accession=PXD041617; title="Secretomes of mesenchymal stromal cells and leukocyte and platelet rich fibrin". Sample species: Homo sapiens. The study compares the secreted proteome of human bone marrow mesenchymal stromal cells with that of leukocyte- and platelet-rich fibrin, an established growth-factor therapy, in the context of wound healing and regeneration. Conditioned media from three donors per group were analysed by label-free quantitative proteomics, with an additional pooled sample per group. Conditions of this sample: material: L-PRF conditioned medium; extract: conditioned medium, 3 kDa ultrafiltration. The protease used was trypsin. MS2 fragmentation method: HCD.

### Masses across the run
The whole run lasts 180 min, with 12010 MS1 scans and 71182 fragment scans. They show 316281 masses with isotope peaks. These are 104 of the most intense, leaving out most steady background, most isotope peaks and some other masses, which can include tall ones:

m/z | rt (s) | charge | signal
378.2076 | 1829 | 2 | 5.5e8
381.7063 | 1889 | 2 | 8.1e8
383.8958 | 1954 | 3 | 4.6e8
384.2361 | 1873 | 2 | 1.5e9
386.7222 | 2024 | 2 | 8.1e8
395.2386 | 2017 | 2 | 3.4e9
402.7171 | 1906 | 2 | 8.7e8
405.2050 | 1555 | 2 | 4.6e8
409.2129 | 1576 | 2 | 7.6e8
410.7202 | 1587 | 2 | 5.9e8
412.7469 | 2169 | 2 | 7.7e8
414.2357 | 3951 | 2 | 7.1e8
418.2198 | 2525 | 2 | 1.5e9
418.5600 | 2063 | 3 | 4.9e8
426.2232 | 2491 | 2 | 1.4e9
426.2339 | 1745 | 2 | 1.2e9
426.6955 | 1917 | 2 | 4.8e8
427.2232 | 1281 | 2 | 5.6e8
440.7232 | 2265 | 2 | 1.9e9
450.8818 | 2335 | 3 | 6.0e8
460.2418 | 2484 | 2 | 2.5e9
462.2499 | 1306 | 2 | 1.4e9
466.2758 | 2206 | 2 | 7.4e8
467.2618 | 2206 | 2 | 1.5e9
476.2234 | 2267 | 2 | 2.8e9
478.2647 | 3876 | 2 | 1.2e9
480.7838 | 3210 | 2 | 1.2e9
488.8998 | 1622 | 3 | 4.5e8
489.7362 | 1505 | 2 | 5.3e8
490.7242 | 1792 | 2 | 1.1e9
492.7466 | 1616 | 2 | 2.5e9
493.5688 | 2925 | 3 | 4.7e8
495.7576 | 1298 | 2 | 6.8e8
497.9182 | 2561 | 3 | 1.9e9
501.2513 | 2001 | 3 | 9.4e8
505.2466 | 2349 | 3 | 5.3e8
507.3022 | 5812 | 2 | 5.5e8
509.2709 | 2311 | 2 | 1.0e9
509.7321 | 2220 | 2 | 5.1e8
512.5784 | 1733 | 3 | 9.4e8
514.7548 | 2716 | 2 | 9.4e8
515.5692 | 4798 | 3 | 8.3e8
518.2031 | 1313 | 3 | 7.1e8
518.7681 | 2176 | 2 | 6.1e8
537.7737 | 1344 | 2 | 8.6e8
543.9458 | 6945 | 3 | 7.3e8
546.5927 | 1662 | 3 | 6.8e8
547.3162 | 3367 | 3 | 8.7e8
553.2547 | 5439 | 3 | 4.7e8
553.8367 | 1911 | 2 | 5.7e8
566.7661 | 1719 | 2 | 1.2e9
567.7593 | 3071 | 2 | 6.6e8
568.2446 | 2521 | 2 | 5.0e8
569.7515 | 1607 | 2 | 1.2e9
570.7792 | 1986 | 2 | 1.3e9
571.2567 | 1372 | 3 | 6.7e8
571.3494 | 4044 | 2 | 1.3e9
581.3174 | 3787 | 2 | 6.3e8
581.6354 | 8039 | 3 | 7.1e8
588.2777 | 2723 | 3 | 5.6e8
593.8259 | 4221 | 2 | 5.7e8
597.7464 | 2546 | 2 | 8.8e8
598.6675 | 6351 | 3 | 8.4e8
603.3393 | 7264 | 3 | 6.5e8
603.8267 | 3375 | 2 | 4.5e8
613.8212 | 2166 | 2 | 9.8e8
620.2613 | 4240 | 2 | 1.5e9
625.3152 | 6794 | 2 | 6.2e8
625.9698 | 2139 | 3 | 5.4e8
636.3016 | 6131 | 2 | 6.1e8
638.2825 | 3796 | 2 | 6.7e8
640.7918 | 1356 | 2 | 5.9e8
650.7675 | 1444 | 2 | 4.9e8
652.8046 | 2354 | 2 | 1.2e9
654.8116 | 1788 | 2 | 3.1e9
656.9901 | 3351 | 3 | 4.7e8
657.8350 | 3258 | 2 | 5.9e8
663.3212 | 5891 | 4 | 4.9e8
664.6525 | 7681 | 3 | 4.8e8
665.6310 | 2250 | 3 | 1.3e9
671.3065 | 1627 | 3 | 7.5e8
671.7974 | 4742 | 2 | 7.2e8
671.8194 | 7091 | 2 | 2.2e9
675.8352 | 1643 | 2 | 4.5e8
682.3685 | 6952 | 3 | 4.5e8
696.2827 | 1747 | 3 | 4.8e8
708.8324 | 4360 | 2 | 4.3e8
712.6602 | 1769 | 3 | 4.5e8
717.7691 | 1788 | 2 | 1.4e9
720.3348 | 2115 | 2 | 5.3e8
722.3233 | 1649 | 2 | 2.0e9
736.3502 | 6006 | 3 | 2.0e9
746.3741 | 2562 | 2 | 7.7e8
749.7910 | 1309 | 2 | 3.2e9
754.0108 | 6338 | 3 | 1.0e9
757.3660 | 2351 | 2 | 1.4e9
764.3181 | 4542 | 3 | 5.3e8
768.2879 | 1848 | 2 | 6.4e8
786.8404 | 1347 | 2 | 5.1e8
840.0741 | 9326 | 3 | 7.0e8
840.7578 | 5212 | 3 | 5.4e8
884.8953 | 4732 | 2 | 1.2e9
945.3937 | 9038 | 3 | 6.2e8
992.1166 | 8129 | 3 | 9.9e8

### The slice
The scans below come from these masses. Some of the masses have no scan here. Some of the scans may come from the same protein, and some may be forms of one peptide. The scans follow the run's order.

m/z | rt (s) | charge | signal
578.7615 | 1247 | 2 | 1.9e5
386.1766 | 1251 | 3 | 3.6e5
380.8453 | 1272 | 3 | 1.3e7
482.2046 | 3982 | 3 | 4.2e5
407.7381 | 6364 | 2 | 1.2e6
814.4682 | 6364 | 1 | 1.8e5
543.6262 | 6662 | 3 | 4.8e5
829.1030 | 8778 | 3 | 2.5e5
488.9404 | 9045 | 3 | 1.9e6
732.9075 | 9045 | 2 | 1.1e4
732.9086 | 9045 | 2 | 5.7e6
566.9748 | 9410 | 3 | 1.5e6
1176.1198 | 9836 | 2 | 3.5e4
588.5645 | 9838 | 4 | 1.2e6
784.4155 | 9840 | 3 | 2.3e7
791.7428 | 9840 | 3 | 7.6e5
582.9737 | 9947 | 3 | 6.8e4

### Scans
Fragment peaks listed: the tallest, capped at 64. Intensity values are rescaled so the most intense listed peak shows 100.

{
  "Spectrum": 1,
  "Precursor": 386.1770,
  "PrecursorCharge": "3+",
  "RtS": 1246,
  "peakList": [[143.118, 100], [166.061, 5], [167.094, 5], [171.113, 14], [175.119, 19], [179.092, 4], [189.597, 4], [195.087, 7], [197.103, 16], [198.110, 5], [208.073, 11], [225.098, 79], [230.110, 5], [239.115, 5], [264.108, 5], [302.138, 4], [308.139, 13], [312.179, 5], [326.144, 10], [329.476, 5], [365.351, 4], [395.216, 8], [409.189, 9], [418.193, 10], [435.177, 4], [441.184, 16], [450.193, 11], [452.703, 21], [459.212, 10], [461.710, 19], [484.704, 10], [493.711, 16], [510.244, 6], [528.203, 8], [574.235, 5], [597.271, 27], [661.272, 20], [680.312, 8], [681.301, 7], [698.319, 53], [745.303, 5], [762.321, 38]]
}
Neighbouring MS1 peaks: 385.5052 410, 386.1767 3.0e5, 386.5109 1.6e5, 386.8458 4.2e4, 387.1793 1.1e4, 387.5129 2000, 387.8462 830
Proposed sequence: AVSHTSDM[+15.9949]HR
Chance of being right: 98%
Protein: Adenylyl cyclase-associated protein 1 (CAP1, Q01518)
Fragment ions: 175.12 (y1), 312.18 (y2), 459.21 (y3), 230.11 (y3^2), 574.24 (y4), 661.27 (y5), 762.32 (y6), 450.19 (y7^2), 493.71 (y8^2), 329.48 (y8^3), 171.11 (b2), 395.22 (y3-64), 198.11 (y3-64^2), 510.24 (y4-64), 597.27 (y5-64), 698.32 (y6-64), 418.19 (y7-64^2), 441.18 (y7-18^2), 461.71 (y8-64^2), 484.70 (y8-18^2), 143.12 (a2), 197.10 (int. SH-28), 225.10 (int. SH), 239.12 (int. HT), 326.14 (int. SHT)

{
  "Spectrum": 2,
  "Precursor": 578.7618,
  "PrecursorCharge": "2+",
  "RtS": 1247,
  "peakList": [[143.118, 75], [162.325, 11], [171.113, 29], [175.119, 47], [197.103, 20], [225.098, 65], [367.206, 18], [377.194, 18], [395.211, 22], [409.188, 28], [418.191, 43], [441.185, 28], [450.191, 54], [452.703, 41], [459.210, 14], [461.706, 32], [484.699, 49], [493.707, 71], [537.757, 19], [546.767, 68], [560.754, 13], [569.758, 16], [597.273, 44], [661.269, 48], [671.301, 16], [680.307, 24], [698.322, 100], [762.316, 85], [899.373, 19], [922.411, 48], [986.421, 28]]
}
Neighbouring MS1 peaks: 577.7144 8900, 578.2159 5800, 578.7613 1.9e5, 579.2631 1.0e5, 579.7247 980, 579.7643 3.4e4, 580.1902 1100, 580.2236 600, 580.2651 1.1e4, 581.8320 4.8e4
The same neutral mass as scan 1, at another charge and at about the same time. Recurring here: that scan's b2, y1, y3, y5, y6, y7^2 and y8^2.
Proposed sequence: AVSHTSDM[+15.9949]HR
Chance of being right: 90%
Next best: AVSHTSDMH[+15.9949]R 10%
Protein: Adenylyl cyclase-associated protein 1 (CAP1, Q01518)
Fragment ions, assuming the first: 175.12 (y1), 459.21 (y3), 661.27 (y5), 762.32 (y6), 899.37 (y7), 450.19 (y7^2), 986.42 (y8), 493.71 (y8^2), 171.11 (b2), 395.21 (y3-64), 597.27 (y5-64), 698.32 (y6-64), 418.19 (y7-64^2), 441.19 (y7-18^2), 922.41 (y8-64), 461.71 (y8-64^2), 484.70 (y8-18^2), 377.19 (b4-18), 680.31 (b7-18), 143.12 (a2), 569.76 (p-18^2), 197.10 (int. SH-28), 225.10 (int. SH)

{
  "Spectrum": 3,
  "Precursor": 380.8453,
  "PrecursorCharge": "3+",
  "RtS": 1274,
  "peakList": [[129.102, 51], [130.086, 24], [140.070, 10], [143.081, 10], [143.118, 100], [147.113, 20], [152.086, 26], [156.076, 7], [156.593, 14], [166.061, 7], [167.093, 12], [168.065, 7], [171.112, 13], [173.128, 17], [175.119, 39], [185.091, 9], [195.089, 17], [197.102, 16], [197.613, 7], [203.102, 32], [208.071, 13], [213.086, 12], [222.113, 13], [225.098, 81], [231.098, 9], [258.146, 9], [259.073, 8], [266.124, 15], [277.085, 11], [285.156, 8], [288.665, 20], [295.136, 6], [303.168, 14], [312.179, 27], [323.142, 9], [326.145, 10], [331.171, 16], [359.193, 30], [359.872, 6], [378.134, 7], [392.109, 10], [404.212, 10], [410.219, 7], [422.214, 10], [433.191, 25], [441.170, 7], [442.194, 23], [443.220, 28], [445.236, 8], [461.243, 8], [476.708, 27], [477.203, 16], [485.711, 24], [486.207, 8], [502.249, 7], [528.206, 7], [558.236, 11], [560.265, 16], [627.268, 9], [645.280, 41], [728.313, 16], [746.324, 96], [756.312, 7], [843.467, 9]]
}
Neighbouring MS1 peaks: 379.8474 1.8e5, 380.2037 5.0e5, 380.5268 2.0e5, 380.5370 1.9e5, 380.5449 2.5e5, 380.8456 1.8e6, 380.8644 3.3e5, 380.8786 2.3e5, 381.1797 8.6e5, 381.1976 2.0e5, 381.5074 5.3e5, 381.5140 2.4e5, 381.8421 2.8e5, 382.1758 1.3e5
Against scan 2, the neutral mass is about 15.99 Da lighter. Recurring here: scan 2's b2 and y1. Moved by the same mass, divided by the ion's charge: scan 2's y3 to 443.22, y5 to 645.28, y6 to 746.32, y7^2 to 442.19, y8^2 to 485.71.
Proposed sequence: AVSHTSDMHR
Chance of being right: 99%
Protein: Adenylyl cyclase-associated protein 1 (CAP1, Q01518)
Fragment ions: 175.12 (y1), 312.18 (y2), 156.59 (y2^2), 443.22 (y3), 222.11 (y3^2), 645.28 (y5), 323.14 (y5^2), 746.32 (y6), 442.19 (y7^2), 485.71 (y8^2), 171.11 (b2), 258.15 (b3), 627.27 (y5-18), 728.31 (y6-18), 433.19 (y7-18^2), 476.71 (y8-18^2), 477.20 (y8-17^2), 143.12 (a2), 197.10 (int. SH-28), 225.10 (int. SH), 326.15 (int. SHT), 441.17 (int. HTSD)

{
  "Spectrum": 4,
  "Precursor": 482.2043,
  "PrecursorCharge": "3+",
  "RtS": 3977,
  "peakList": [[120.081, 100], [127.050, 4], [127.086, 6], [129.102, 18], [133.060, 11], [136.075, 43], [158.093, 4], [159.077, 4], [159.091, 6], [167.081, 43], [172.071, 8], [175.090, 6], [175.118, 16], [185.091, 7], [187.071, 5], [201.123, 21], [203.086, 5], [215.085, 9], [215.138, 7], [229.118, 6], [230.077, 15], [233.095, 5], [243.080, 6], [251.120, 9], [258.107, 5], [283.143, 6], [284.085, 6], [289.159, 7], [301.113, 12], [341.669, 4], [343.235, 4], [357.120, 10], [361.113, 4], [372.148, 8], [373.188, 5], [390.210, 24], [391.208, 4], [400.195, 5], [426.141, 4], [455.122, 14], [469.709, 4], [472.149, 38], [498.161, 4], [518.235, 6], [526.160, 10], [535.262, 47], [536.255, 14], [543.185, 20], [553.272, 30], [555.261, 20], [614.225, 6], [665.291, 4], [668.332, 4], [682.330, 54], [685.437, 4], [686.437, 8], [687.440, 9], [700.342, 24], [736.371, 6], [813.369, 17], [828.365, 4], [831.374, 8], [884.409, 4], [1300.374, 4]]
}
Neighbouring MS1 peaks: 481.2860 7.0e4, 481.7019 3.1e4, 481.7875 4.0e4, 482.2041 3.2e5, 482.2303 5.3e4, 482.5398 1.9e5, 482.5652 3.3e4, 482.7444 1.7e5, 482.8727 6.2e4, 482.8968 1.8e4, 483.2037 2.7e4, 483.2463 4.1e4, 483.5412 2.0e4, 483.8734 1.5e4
Proposed sequence: no peptide assigned

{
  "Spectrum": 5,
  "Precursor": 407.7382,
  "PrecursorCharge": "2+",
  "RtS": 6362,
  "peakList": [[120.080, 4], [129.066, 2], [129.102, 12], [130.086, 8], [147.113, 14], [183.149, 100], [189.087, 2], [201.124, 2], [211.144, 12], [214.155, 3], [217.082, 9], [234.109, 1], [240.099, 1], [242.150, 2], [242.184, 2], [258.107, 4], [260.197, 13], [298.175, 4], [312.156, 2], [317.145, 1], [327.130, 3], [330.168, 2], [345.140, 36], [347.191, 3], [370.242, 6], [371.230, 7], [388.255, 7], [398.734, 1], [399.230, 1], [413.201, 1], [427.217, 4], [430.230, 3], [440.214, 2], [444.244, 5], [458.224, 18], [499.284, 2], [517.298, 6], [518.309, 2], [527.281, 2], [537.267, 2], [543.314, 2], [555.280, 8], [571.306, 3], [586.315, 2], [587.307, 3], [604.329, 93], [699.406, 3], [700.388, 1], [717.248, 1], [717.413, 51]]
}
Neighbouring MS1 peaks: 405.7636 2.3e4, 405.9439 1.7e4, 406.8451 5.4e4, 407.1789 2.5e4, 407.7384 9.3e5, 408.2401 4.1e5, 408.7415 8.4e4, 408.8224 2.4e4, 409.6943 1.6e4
Proposed sequence: PISEQIK
Chance of being right: 99%
Protein: Adenylyl cyclase-associated protein 1 (CAP1, Q01518)
Fragment ions: 147.11 (y1), 260.20 (y2), 388.26 (y3), 517.30 (y4), 604.33 (y5), 717.41 (y6), 211.14 (b2), 298.18 (b3), 427.22 (b4), 555.28 (b5), 129.10 (y1-18), 130.09 (y1-17), 242.18 (y2-18), 370.24 (y3-18), 371.23 (y3-17), 499.28 (y4-18), 586.32 (y5-18), 587.31 (y5-17), 699.41 (y6-18), 700.39 (y6-17), 537.27 (b5-18), 183.15 (a2), 527.28 (a5), 398.73 (p-18^2), 189.09 (int. SE-28), 201.12 (int. IS), 214.16 (int. QI-28), 217.08 (int. SE), 240.10 (int. EQ-18), 242.15 (int. QI), 258.11 (int. EQ), 312.16 (int. ISE-18), 327.13 (int. SEQ-18), 330.17 (int. ISE), 345.14 (int. SEQ), 458.22 (int. ISEQ)

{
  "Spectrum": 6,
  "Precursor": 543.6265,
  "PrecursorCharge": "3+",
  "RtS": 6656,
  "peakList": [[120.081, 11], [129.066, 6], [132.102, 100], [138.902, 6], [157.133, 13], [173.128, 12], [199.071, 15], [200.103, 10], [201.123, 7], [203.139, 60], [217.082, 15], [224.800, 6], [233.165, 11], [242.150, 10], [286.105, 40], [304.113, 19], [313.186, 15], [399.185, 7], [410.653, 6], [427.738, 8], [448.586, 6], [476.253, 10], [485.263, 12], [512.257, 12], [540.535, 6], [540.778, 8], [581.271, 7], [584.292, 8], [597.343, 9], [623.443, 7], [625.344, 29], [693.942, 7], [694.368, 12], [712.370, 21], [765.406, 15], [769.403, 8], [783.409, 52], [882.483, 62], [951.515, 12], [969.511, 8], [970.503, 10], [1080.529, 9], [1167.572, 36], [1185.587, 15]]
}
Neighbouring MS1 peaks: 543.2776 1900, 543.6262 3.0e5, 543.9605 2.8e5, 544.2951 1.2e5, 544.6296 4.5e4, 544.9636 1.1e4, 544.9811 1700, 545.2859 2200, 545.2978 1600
Proposed sequence: LFNHLSAVSESIQAL
Chance of being right: 99%
Protein: Adenylyl cyclase-associated protein 1 (CAP1, Q01518)
Fragment ions: 132.10 (y1), 203.14 (y2), 512.26 (b4), 625.34 (b5), 712.37 (b6), 783.41 (b7), 882.48 (b8), 969.51 (b9), 485.26 (b9^2), 1185.59 (b11), 313.19 (y3-18), 694.37 (b6-18), 765.41 (b7-18), 476.25 (b9-18^2), 1080.53 (b10-18), 540.78 (b10-18^2), 1167.57 (b11-18), 584.29 (b11-18^2), 233.17 (a2), 173.13 (int. LS-28), 199.07 (int. SE-18), 200.10 (int. QA), 201.12 (int. LS), 217.08 (int. SE), 242.15 (int. IQ), 286.11 (int. SES-18), 304.11 (int. SES), 120.08 (immonium F)

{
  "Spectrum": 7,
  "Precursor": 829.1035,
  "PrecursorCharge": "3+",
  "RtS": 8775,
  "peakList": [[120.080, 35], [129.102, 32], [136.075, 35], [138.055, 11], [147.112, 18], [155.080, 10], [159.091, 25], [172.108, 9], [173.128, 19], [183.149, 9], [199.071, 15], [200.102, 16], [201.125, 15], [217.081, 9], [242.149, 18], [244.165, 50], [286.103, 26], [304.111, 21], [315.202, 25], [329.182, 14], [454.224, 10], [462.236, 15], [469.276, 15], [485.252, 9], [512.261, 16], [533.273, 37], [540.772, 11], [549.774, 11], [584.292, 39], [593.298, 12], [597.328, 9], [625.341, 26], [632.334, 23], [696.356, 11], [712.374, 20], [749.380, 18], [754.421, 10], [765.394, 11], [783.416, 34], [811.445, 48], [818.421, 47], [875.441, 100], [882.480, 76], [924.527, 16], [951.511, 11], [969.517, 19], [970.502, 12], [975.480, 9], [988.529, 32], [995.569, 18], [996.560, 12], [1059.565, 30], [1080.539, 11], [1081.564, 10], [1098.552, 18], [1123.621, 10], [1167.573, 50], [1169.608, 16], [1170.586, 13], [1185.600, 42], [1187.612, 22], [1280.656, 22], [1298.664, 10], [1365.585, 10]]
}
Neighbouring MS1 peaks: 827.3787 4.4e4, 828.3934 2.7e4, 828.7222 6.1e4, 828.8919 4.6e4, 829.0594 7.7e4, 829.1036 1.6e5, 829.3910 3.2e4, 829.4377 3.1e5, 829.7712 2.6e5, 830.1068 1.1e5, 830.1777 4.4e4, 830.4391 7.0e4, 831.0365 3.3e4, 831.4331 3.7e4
Compared with scan 6, the neutral mass is about 856.43 Da heavier. Recurring here: scan 6's b4, b5, b6, b7, b8, b9, b9^2 and b11. Moved by the same mass: that scan's y1 to 988.53 (y9 here), y2 to 1059.57 (y10 here).
Proposed sequence: LFNHLSAVSESIQALGWVAM[+15.9949]APK
Chance of being right: 99%
Protein: Adenylyl cyclase-associated protein 1 (CAP1, Q01518)
Fragment ions: 147.11 (y1), 244.17 (y2), 315.20 (y3), 462.24 (y4), 533.27 (y5), 632.33 (y6), 818.42 (y7), 875.44 (y8), 988.53 (y9), 1059.57 (y10), 1187.61 (y11), 512.26 (b4), 625.34 (b5), 712.37 (b6), 783.42 (b7), 882.48 (b8), 969.52 (b9), 485.25 (b9^2), 1098.55 (b10), 549.77 (b10^2), 1185.60 (b11), 593.30 (b11^2), 1298.66 (b12), 749.38 (b14^2), 129.10 (y1-18), 469.28 (y5-64), 754.42 (y7-64), 811.45 (y8-64), 924.53 (y9-64), 995.57 (y10-64), 1123.62 (y11-64), 1170.59 (y11-17), 765.39 (b7-18), 951.51 (b9-18), 1080.54 (b10-18), 540.77 (b10-18^2), 1167.57 (b11-18), 584.29 (b11-18^2), 1280.66 (b12-18), 172.11 (int. QA-28), 199.07 (int. SE-18), 200.10 (int. QA), 217.08 (int. SE), 242.15 (int. IQ), 286.10 (int. SES-18), 304.11 (int. SES), 329.18 (int. SIQ), 120.08 (immonium F), 159.09 (immonium W)

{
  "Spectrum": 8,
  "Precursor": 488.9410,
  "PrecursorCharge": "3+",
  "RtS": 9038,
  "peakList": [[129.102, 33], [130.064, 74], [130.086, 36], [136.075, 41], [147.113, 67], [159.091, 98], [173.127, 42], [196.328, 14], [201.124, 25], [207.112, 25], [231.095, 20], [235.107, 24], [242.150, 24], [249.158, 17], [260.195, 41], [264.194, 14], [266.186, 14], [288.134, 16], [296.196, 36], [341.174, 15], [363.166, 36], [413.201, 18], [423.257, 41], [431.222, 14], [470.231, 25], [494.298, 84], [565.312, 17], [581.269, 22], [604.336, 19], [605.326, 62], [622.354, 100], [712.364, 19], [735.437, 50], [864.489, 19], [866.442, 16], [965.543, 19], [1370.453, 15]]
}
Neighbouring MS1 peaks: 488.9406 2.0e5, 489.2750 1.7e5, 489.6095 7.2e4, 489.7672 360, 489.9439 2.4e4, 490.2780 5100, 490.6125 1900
Proposed sequence: LSIWTELQAYIK
Chance of being right: 99%
Protein: Adenylyl cyclase-associated protein 1 (CAP1, Q01518)
Fragment ions: 147.11 (y1), 260.20 (y2), 423.26 (y3), 494.30 (y4), 622.35 (y5), 735.44 (y6), 864.49 (y7), 965.54 (y8), 201.12 (b2), 129.10 (y1-18), 130.09 (y1-17), 605.33 (y5-17), 296.20 (b3-18), 712.36 (b6-18), 173.13 (a2), 207.11 (int. AY-28), 231.10 (int. TE), 235.11 (int. AY), 242.15 (int. LQ), 288.13 (int. WT), 363.17 (int. QAY), 136.08 (immonium Y), 159.09 (immonium W)

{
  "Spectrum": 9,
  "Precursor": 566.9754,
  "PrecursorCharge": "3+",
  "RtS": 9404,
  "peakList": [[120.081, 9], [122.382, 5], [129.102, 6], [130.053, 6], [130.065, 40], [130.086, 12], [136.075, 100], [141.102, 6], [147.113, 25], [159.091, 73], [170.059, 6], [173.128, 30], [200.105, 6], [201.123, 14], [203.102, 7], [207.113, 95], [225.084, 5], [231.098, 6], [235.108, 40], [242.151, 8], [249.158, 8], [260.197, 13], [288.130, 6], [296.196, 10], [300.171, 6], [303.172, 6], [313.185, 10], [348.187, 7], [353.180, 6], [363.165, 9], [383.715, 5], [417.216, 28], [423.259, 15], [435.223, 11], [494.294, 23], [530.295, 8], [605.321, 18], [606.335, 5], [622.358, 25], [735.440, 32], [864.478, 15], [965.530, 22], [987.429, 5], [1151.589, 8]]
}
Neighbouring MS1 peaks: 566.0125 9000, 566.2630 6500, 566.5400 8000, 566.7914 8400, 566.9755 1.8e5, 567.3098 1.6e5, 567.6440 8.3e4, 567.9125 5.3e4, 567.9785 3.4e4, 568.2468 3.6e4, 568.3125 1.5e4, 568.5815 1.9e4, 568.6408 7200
Compared with scan 8, this peptide measures about 234.10 Da heavier. Shared peaks include scan 8's y1, y2, y3, y4, y5, y6, y7 and y8. Shifted by that mass: scan 8's b2 to 435.22 (b4 here).
Proposed sequence: AYLSIWTELQAYIK
Chance of being right: 99%
Protein: Adenylyl cyclase-associated protein 1 (CAP1, Q01518)
Fragment ions: 147.11 (y1), 260.20 (y2), 423.26 (y3), 494.29 (y4), 622.36 (y5), 735.44 (y6), 864.48 (y7), 965.53 (y8), 1151.59 (y9), 235.11 (b2), 348.19 (b3), 435.22 (b4), 129.10 (y1-18), 130.09 (y1-17), 605.32 (y5-17), 303.17 (y5-17^2), 417.22 (b4-18), 530.30 (b5-18), 207.11 (a2), 173.13 (int. LS-28), 201.12 (int. LS), 203.10 (int. TE-28), 231.10 (int. TE), 242.15 (int. LQ), 300.17 (int. IW), 313.19 (int. LQA), 363.17 (int. QAY), 136.08 (immonium Y), 159.09 (immonium W)

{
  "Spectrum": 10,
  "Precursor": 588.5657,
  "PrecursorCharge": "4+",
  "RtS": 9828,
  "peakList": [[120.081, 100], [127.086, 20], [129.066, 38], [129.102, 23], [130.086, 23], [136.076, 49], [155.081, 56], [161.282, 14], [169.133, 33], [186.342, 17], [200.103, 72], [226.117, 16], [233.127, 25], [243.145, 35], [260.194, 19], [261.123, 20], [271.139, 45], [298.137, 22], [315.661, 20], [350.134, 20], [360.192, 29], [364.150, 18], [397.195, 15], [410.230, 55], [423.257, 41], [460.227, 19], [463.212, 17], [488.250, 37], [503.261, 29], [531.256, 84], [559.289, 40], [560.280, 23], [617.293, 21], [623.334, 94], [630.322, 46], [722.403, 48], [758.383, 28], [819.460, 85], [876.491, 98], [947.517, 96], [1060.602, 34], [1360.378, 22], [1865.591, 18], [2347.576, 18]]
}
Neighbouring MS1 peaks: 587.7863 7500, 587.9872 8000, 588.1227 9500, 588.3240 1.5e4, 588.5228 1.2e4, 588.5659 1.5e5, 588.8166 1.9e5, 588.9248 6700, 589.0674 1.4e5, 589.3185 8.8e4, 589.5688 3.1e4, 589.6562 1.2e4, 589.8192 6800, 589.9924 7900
Proposed sequence: AGAAPYVQAFDSLLAGPVAEYLK
Chance of being right: 99%
Protein: Adenylyl cyclase-associated protein 1 (CAP1, Q01518)
Fragment ions: 260.19 (y2), 423.26 (y3), 623.33 (y5), 722.40 (y6), 819.46 (y7), 410.23 (y7^2), 876.49 (y8), 947.52 (y9), 1060.60 (y10), 129.07 (b2), 200.10 (b3), 271.14 (b4), 531.26 (b6), 630.32 (b7), 758.38 (b8), 129.10 (y1-18), 130.09 (y1-17), 243.15 (a4), 503.26 (a6), 127.09 (int. GP-28), 155.08 (int. GP), 226.12 (int. AGP), 233.13 (int. PY-28), 261.12 (int. PY), 350.13 (int. FDS), 360.19 (int. PYV), 364.15 (int. AEY), 488.25 (int. PYVQ), 559.29 (int. PYVQA), 120.08 (immonium F), 136.08 (immonium Y)

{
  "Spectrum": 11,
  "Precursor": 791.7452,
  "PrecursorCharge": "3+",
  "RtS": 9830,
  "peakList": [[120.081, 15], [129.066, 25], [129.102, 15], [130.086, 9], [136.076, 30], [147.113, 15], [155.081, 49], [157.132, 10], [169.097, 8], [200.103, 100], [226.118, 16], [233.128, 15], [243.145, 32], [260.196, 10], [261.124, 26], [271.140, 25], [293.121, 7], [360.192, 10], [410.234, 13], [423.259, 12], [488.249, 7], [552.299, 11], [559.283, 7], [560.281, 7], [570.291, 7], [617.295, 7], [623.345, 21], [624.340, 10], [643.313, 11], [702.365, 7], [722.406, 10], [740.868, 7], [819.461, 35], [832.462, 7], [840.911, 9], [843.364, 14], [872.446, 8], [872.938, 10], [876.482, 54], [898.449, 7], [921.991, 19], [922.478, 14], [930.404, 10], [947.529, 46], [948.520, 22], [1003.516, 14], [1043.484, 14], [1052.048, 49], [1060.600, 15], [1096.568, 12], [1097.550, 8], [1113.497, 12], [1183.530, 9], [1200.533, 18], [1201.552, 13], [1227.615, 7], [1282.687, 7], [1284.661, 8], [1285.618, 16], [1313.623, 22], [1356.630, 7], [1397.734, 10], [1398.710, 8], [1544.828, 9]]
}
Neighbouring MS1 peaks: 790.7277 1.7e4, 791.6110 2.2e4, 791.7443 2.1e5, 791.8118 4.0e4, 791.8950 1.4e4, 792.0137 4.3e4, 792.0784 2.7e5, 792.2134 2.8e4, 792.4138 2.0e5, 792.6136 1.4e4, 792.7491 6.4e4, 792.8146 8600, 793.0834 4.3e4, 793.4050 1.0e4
Relative to scan 10, this peptide measures about 21.98 Da heavier. Recurring here: scan 10's y3, y5, y6, y7, y7^2, y8, y9 and y10.
Proposed sequence: AGAAPYVQAFDSLLAGPVAEYLK with a sodium ion in place of a proton (+21.982 Da); the site is not settled
Chance of being right: 90%
Protein: Adenylyl cyclase-associated protein 1 (CAP1, Q01518)
Fragment ions: 147.11 (y1), 260.20 (y2), 423.26 (y3), 552.30 (y4), 623.35 (y5), 722.41 (y6), 819.46 (y7), 410.23 (y7^2), 876.48 (y8), 947.53 (y9), 1060.60 (y10), 1397.73 (y13), 872.45 (y16^2), 921.99 (y17^2), 1003.52 (y18^2), 1052.05 (y19^2), 129.07 (b2), 200.10 (b3), 271.14 (b4), 1113.50 (b11), 1200.53 (b12), 1313.62 (b13), 129.10 (y1-18), 130.09 (y1-17), 243.15 (a4), 1285.62 (a13), 155.08 (int. GP), 169.10 (int. AP), 226.12 (int. AGP), 233.13 (int. PY-28), 261.12 (int. PY), 360.19 (int. PYV), 488.25 (int. PYVQ), 120.08 (immonium F), 136.08 (immonium Y)

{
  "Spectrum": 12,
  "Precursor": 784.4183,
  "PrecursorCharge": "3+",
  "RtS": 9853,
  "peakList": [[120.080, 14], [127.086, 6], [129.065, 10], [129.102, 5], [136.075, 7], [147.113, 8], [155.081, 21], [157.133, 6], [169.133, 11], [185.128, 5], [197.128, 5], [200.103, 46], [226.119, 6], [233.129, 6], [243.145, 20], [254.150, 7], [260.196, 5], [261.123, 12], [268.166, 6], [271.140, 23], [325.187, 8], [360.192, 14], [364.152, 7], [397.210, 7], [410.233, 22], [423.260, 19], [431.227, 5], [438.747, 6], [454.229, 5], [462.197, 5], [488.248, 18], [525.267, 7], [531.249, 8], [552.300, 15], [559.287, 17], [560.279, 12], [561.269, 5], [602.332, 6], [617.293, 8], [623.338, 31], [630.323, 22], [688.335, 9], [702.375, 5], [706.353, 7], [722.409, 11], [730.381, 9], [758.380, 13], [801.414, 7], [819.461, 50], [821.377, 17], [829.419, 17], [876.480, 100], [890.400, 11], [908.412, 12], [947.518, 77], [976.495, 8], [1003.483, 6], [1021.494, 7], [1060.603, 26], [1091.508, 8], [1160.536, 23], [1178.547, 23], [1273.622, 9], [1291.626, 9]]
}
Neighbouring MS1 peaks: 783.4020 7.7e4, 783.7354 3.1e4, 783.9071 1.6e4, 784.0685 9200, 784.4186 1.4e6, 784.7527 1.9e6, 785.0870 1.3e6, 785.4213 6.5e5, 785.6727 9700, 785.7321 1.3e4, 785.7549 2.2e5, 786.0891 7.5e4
The same neutral mass as scan 10, at another charge and at about the same time. Recurring here: scan 10's y3, y5, y6, y7, y7^2, y8, y9 and y10.
Proposed sequence: AGAAPYVQAFDSLLAGPVAEYLK
Chance of being right: 99%
Protein: Adenylyl cyclase-associated protein 1 (CAP1, Q01518)
Fragment ions: 147.11 (y1), 260.20 (y2), 423.26 (y3), 552.30 (y4), 623.34 (y5), 722.41 (y6), 819.46 (y7), 410.23 (y7^2), 876.48 (y8), 438.75 (y8^2), 947.52 (y9), 1060.60 (y10), 129.07 (b2), 200.10 (b3), 271.14 (b4), 531.25 (b6), 630.32 (b7), 758.38 (b8), 829.42 (b9), 976.50 (b10), 1091.51 (b11), 1178.55 (b12), 1291.63 (b13), 129.10 (y1-18), 1160.54 (b12-18), 1273.62 (b13-18), 243.15 (a4), 602.33 (a7), 127.09 (int. GP-28), 155.08 (int. GP), 157.13 (int. LA-28), 169.13 (int. PV-28), 185.13 (int. LA), 197.13 (int. PV), 226.12 (int. AGP), 233.13 (int. PY-28), 254.15 (int. GPV), 261.12 (int. PY), 268.17 (int. PVA), 325.19 (int. AGPV), 360.19 (int. PYV), 364.15 (int. AEY), 397.21 (int. PVAE), 431.23 (int. APYV), 462.20 (int. QAFD), 488.25 (int. PYVQ), 559.29 (int. PYVQA), 706.35 (int. PYVQAF), 120.08 (immonium F), 136.08 (immonium Y)

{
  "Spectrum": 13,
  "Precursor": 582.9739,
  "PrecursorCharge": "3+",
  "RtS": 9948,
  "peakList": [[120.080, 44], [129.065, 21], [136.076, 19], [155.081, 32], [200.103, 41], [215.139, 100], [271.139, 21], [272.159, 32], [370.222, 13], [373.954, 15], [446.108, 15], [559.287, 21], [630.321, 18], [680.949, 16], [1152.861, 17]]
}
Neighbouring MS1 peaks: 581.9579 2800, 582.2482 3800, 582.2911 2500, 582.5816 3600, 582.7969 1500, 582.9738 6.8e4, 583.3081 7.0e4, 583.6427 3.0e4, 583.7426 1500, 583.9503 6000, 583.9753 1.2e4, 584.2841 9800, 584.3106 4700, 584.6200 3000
Against scan 12, this peptide measures about 604.33 Da lighter. Shared peaks include that scan's b2, b3, b4 and b7.
Proposed sequence: AGAAPYVQAFDSLLAGPV
Chance of being right: 90%
Protein: Adenylyl cyclase-associated protein 1 (CAP1, Q01518)
Fragment ions: 215.14 (y2), 272.16 (y3), 129.07 (b2), 200.10 (b3), 271.14 (b4), 630.32 (b7), 155.08 (int. GP), 559.29 (int. PYVQA), 120.08 (immonium F), 136.08 (immonium Y)

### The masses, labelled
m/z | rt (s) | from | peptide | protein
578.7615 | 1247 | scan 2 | AVSHTSDM[+15.9949]HR (site uncertain) | CAP1
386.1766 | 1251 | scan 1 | AVSHTSDM[+15.9949]HR | CAP1
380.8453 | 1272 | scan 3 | AVSHTSDMHR | CAP1
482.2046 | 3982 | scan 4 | unknown | -
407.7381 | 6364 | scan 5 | PISEQIK | CAP1
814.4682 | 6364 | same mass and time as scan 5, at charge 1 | PISEQIK | CAP1
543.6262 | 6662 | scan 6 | LFNHLSAVSESIQAL | CAP1
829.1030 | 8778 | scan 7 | LFNHLSAVSESIQALGWVAM[+15.9949]APK | CAP1
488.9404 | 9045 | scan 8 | LSIWTELQAYIK | CAP1
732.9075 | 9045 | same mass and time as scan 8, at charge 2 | LSIWTELQAYIK | CAP1
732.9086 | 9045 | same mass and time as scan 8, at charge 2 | LSIWTELQAYIK | CAP1
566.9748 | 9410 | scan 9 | AYLSIWTELQAYIK | CAP1
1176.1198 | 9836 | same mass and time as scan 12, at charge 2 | AGAAPYVQAFDSLLAGPVAEYLK | CAP1
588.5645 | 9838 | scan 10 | AGAAPYVQAFDSLLAGPVAEYLK | CAP1
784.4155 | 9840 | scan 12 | AGAAPYVQAFDSLLAGPVAEYLK | CAP1
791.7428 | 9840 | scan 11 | AGAAPYVQAFDSLLAGPVAEYLK, carrying a sodium ion in place of a proton (+21.982 Da) at an undetermined site | CAP1
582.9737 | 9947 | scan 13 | AGAAPYVQAFDSLLAGPV | CAP1

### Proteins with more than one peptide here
- Scans 1, 2, 3, 5, 6, 7, 8, 9, 10, 11, 12 and 13: 8 peptides of Adenylyl cyclase-associated protein 1 (CAP1, Q01518). These scans cover residues 20-29, 38-60, 107-113, 127-149 and 185-198 of its 475 residues.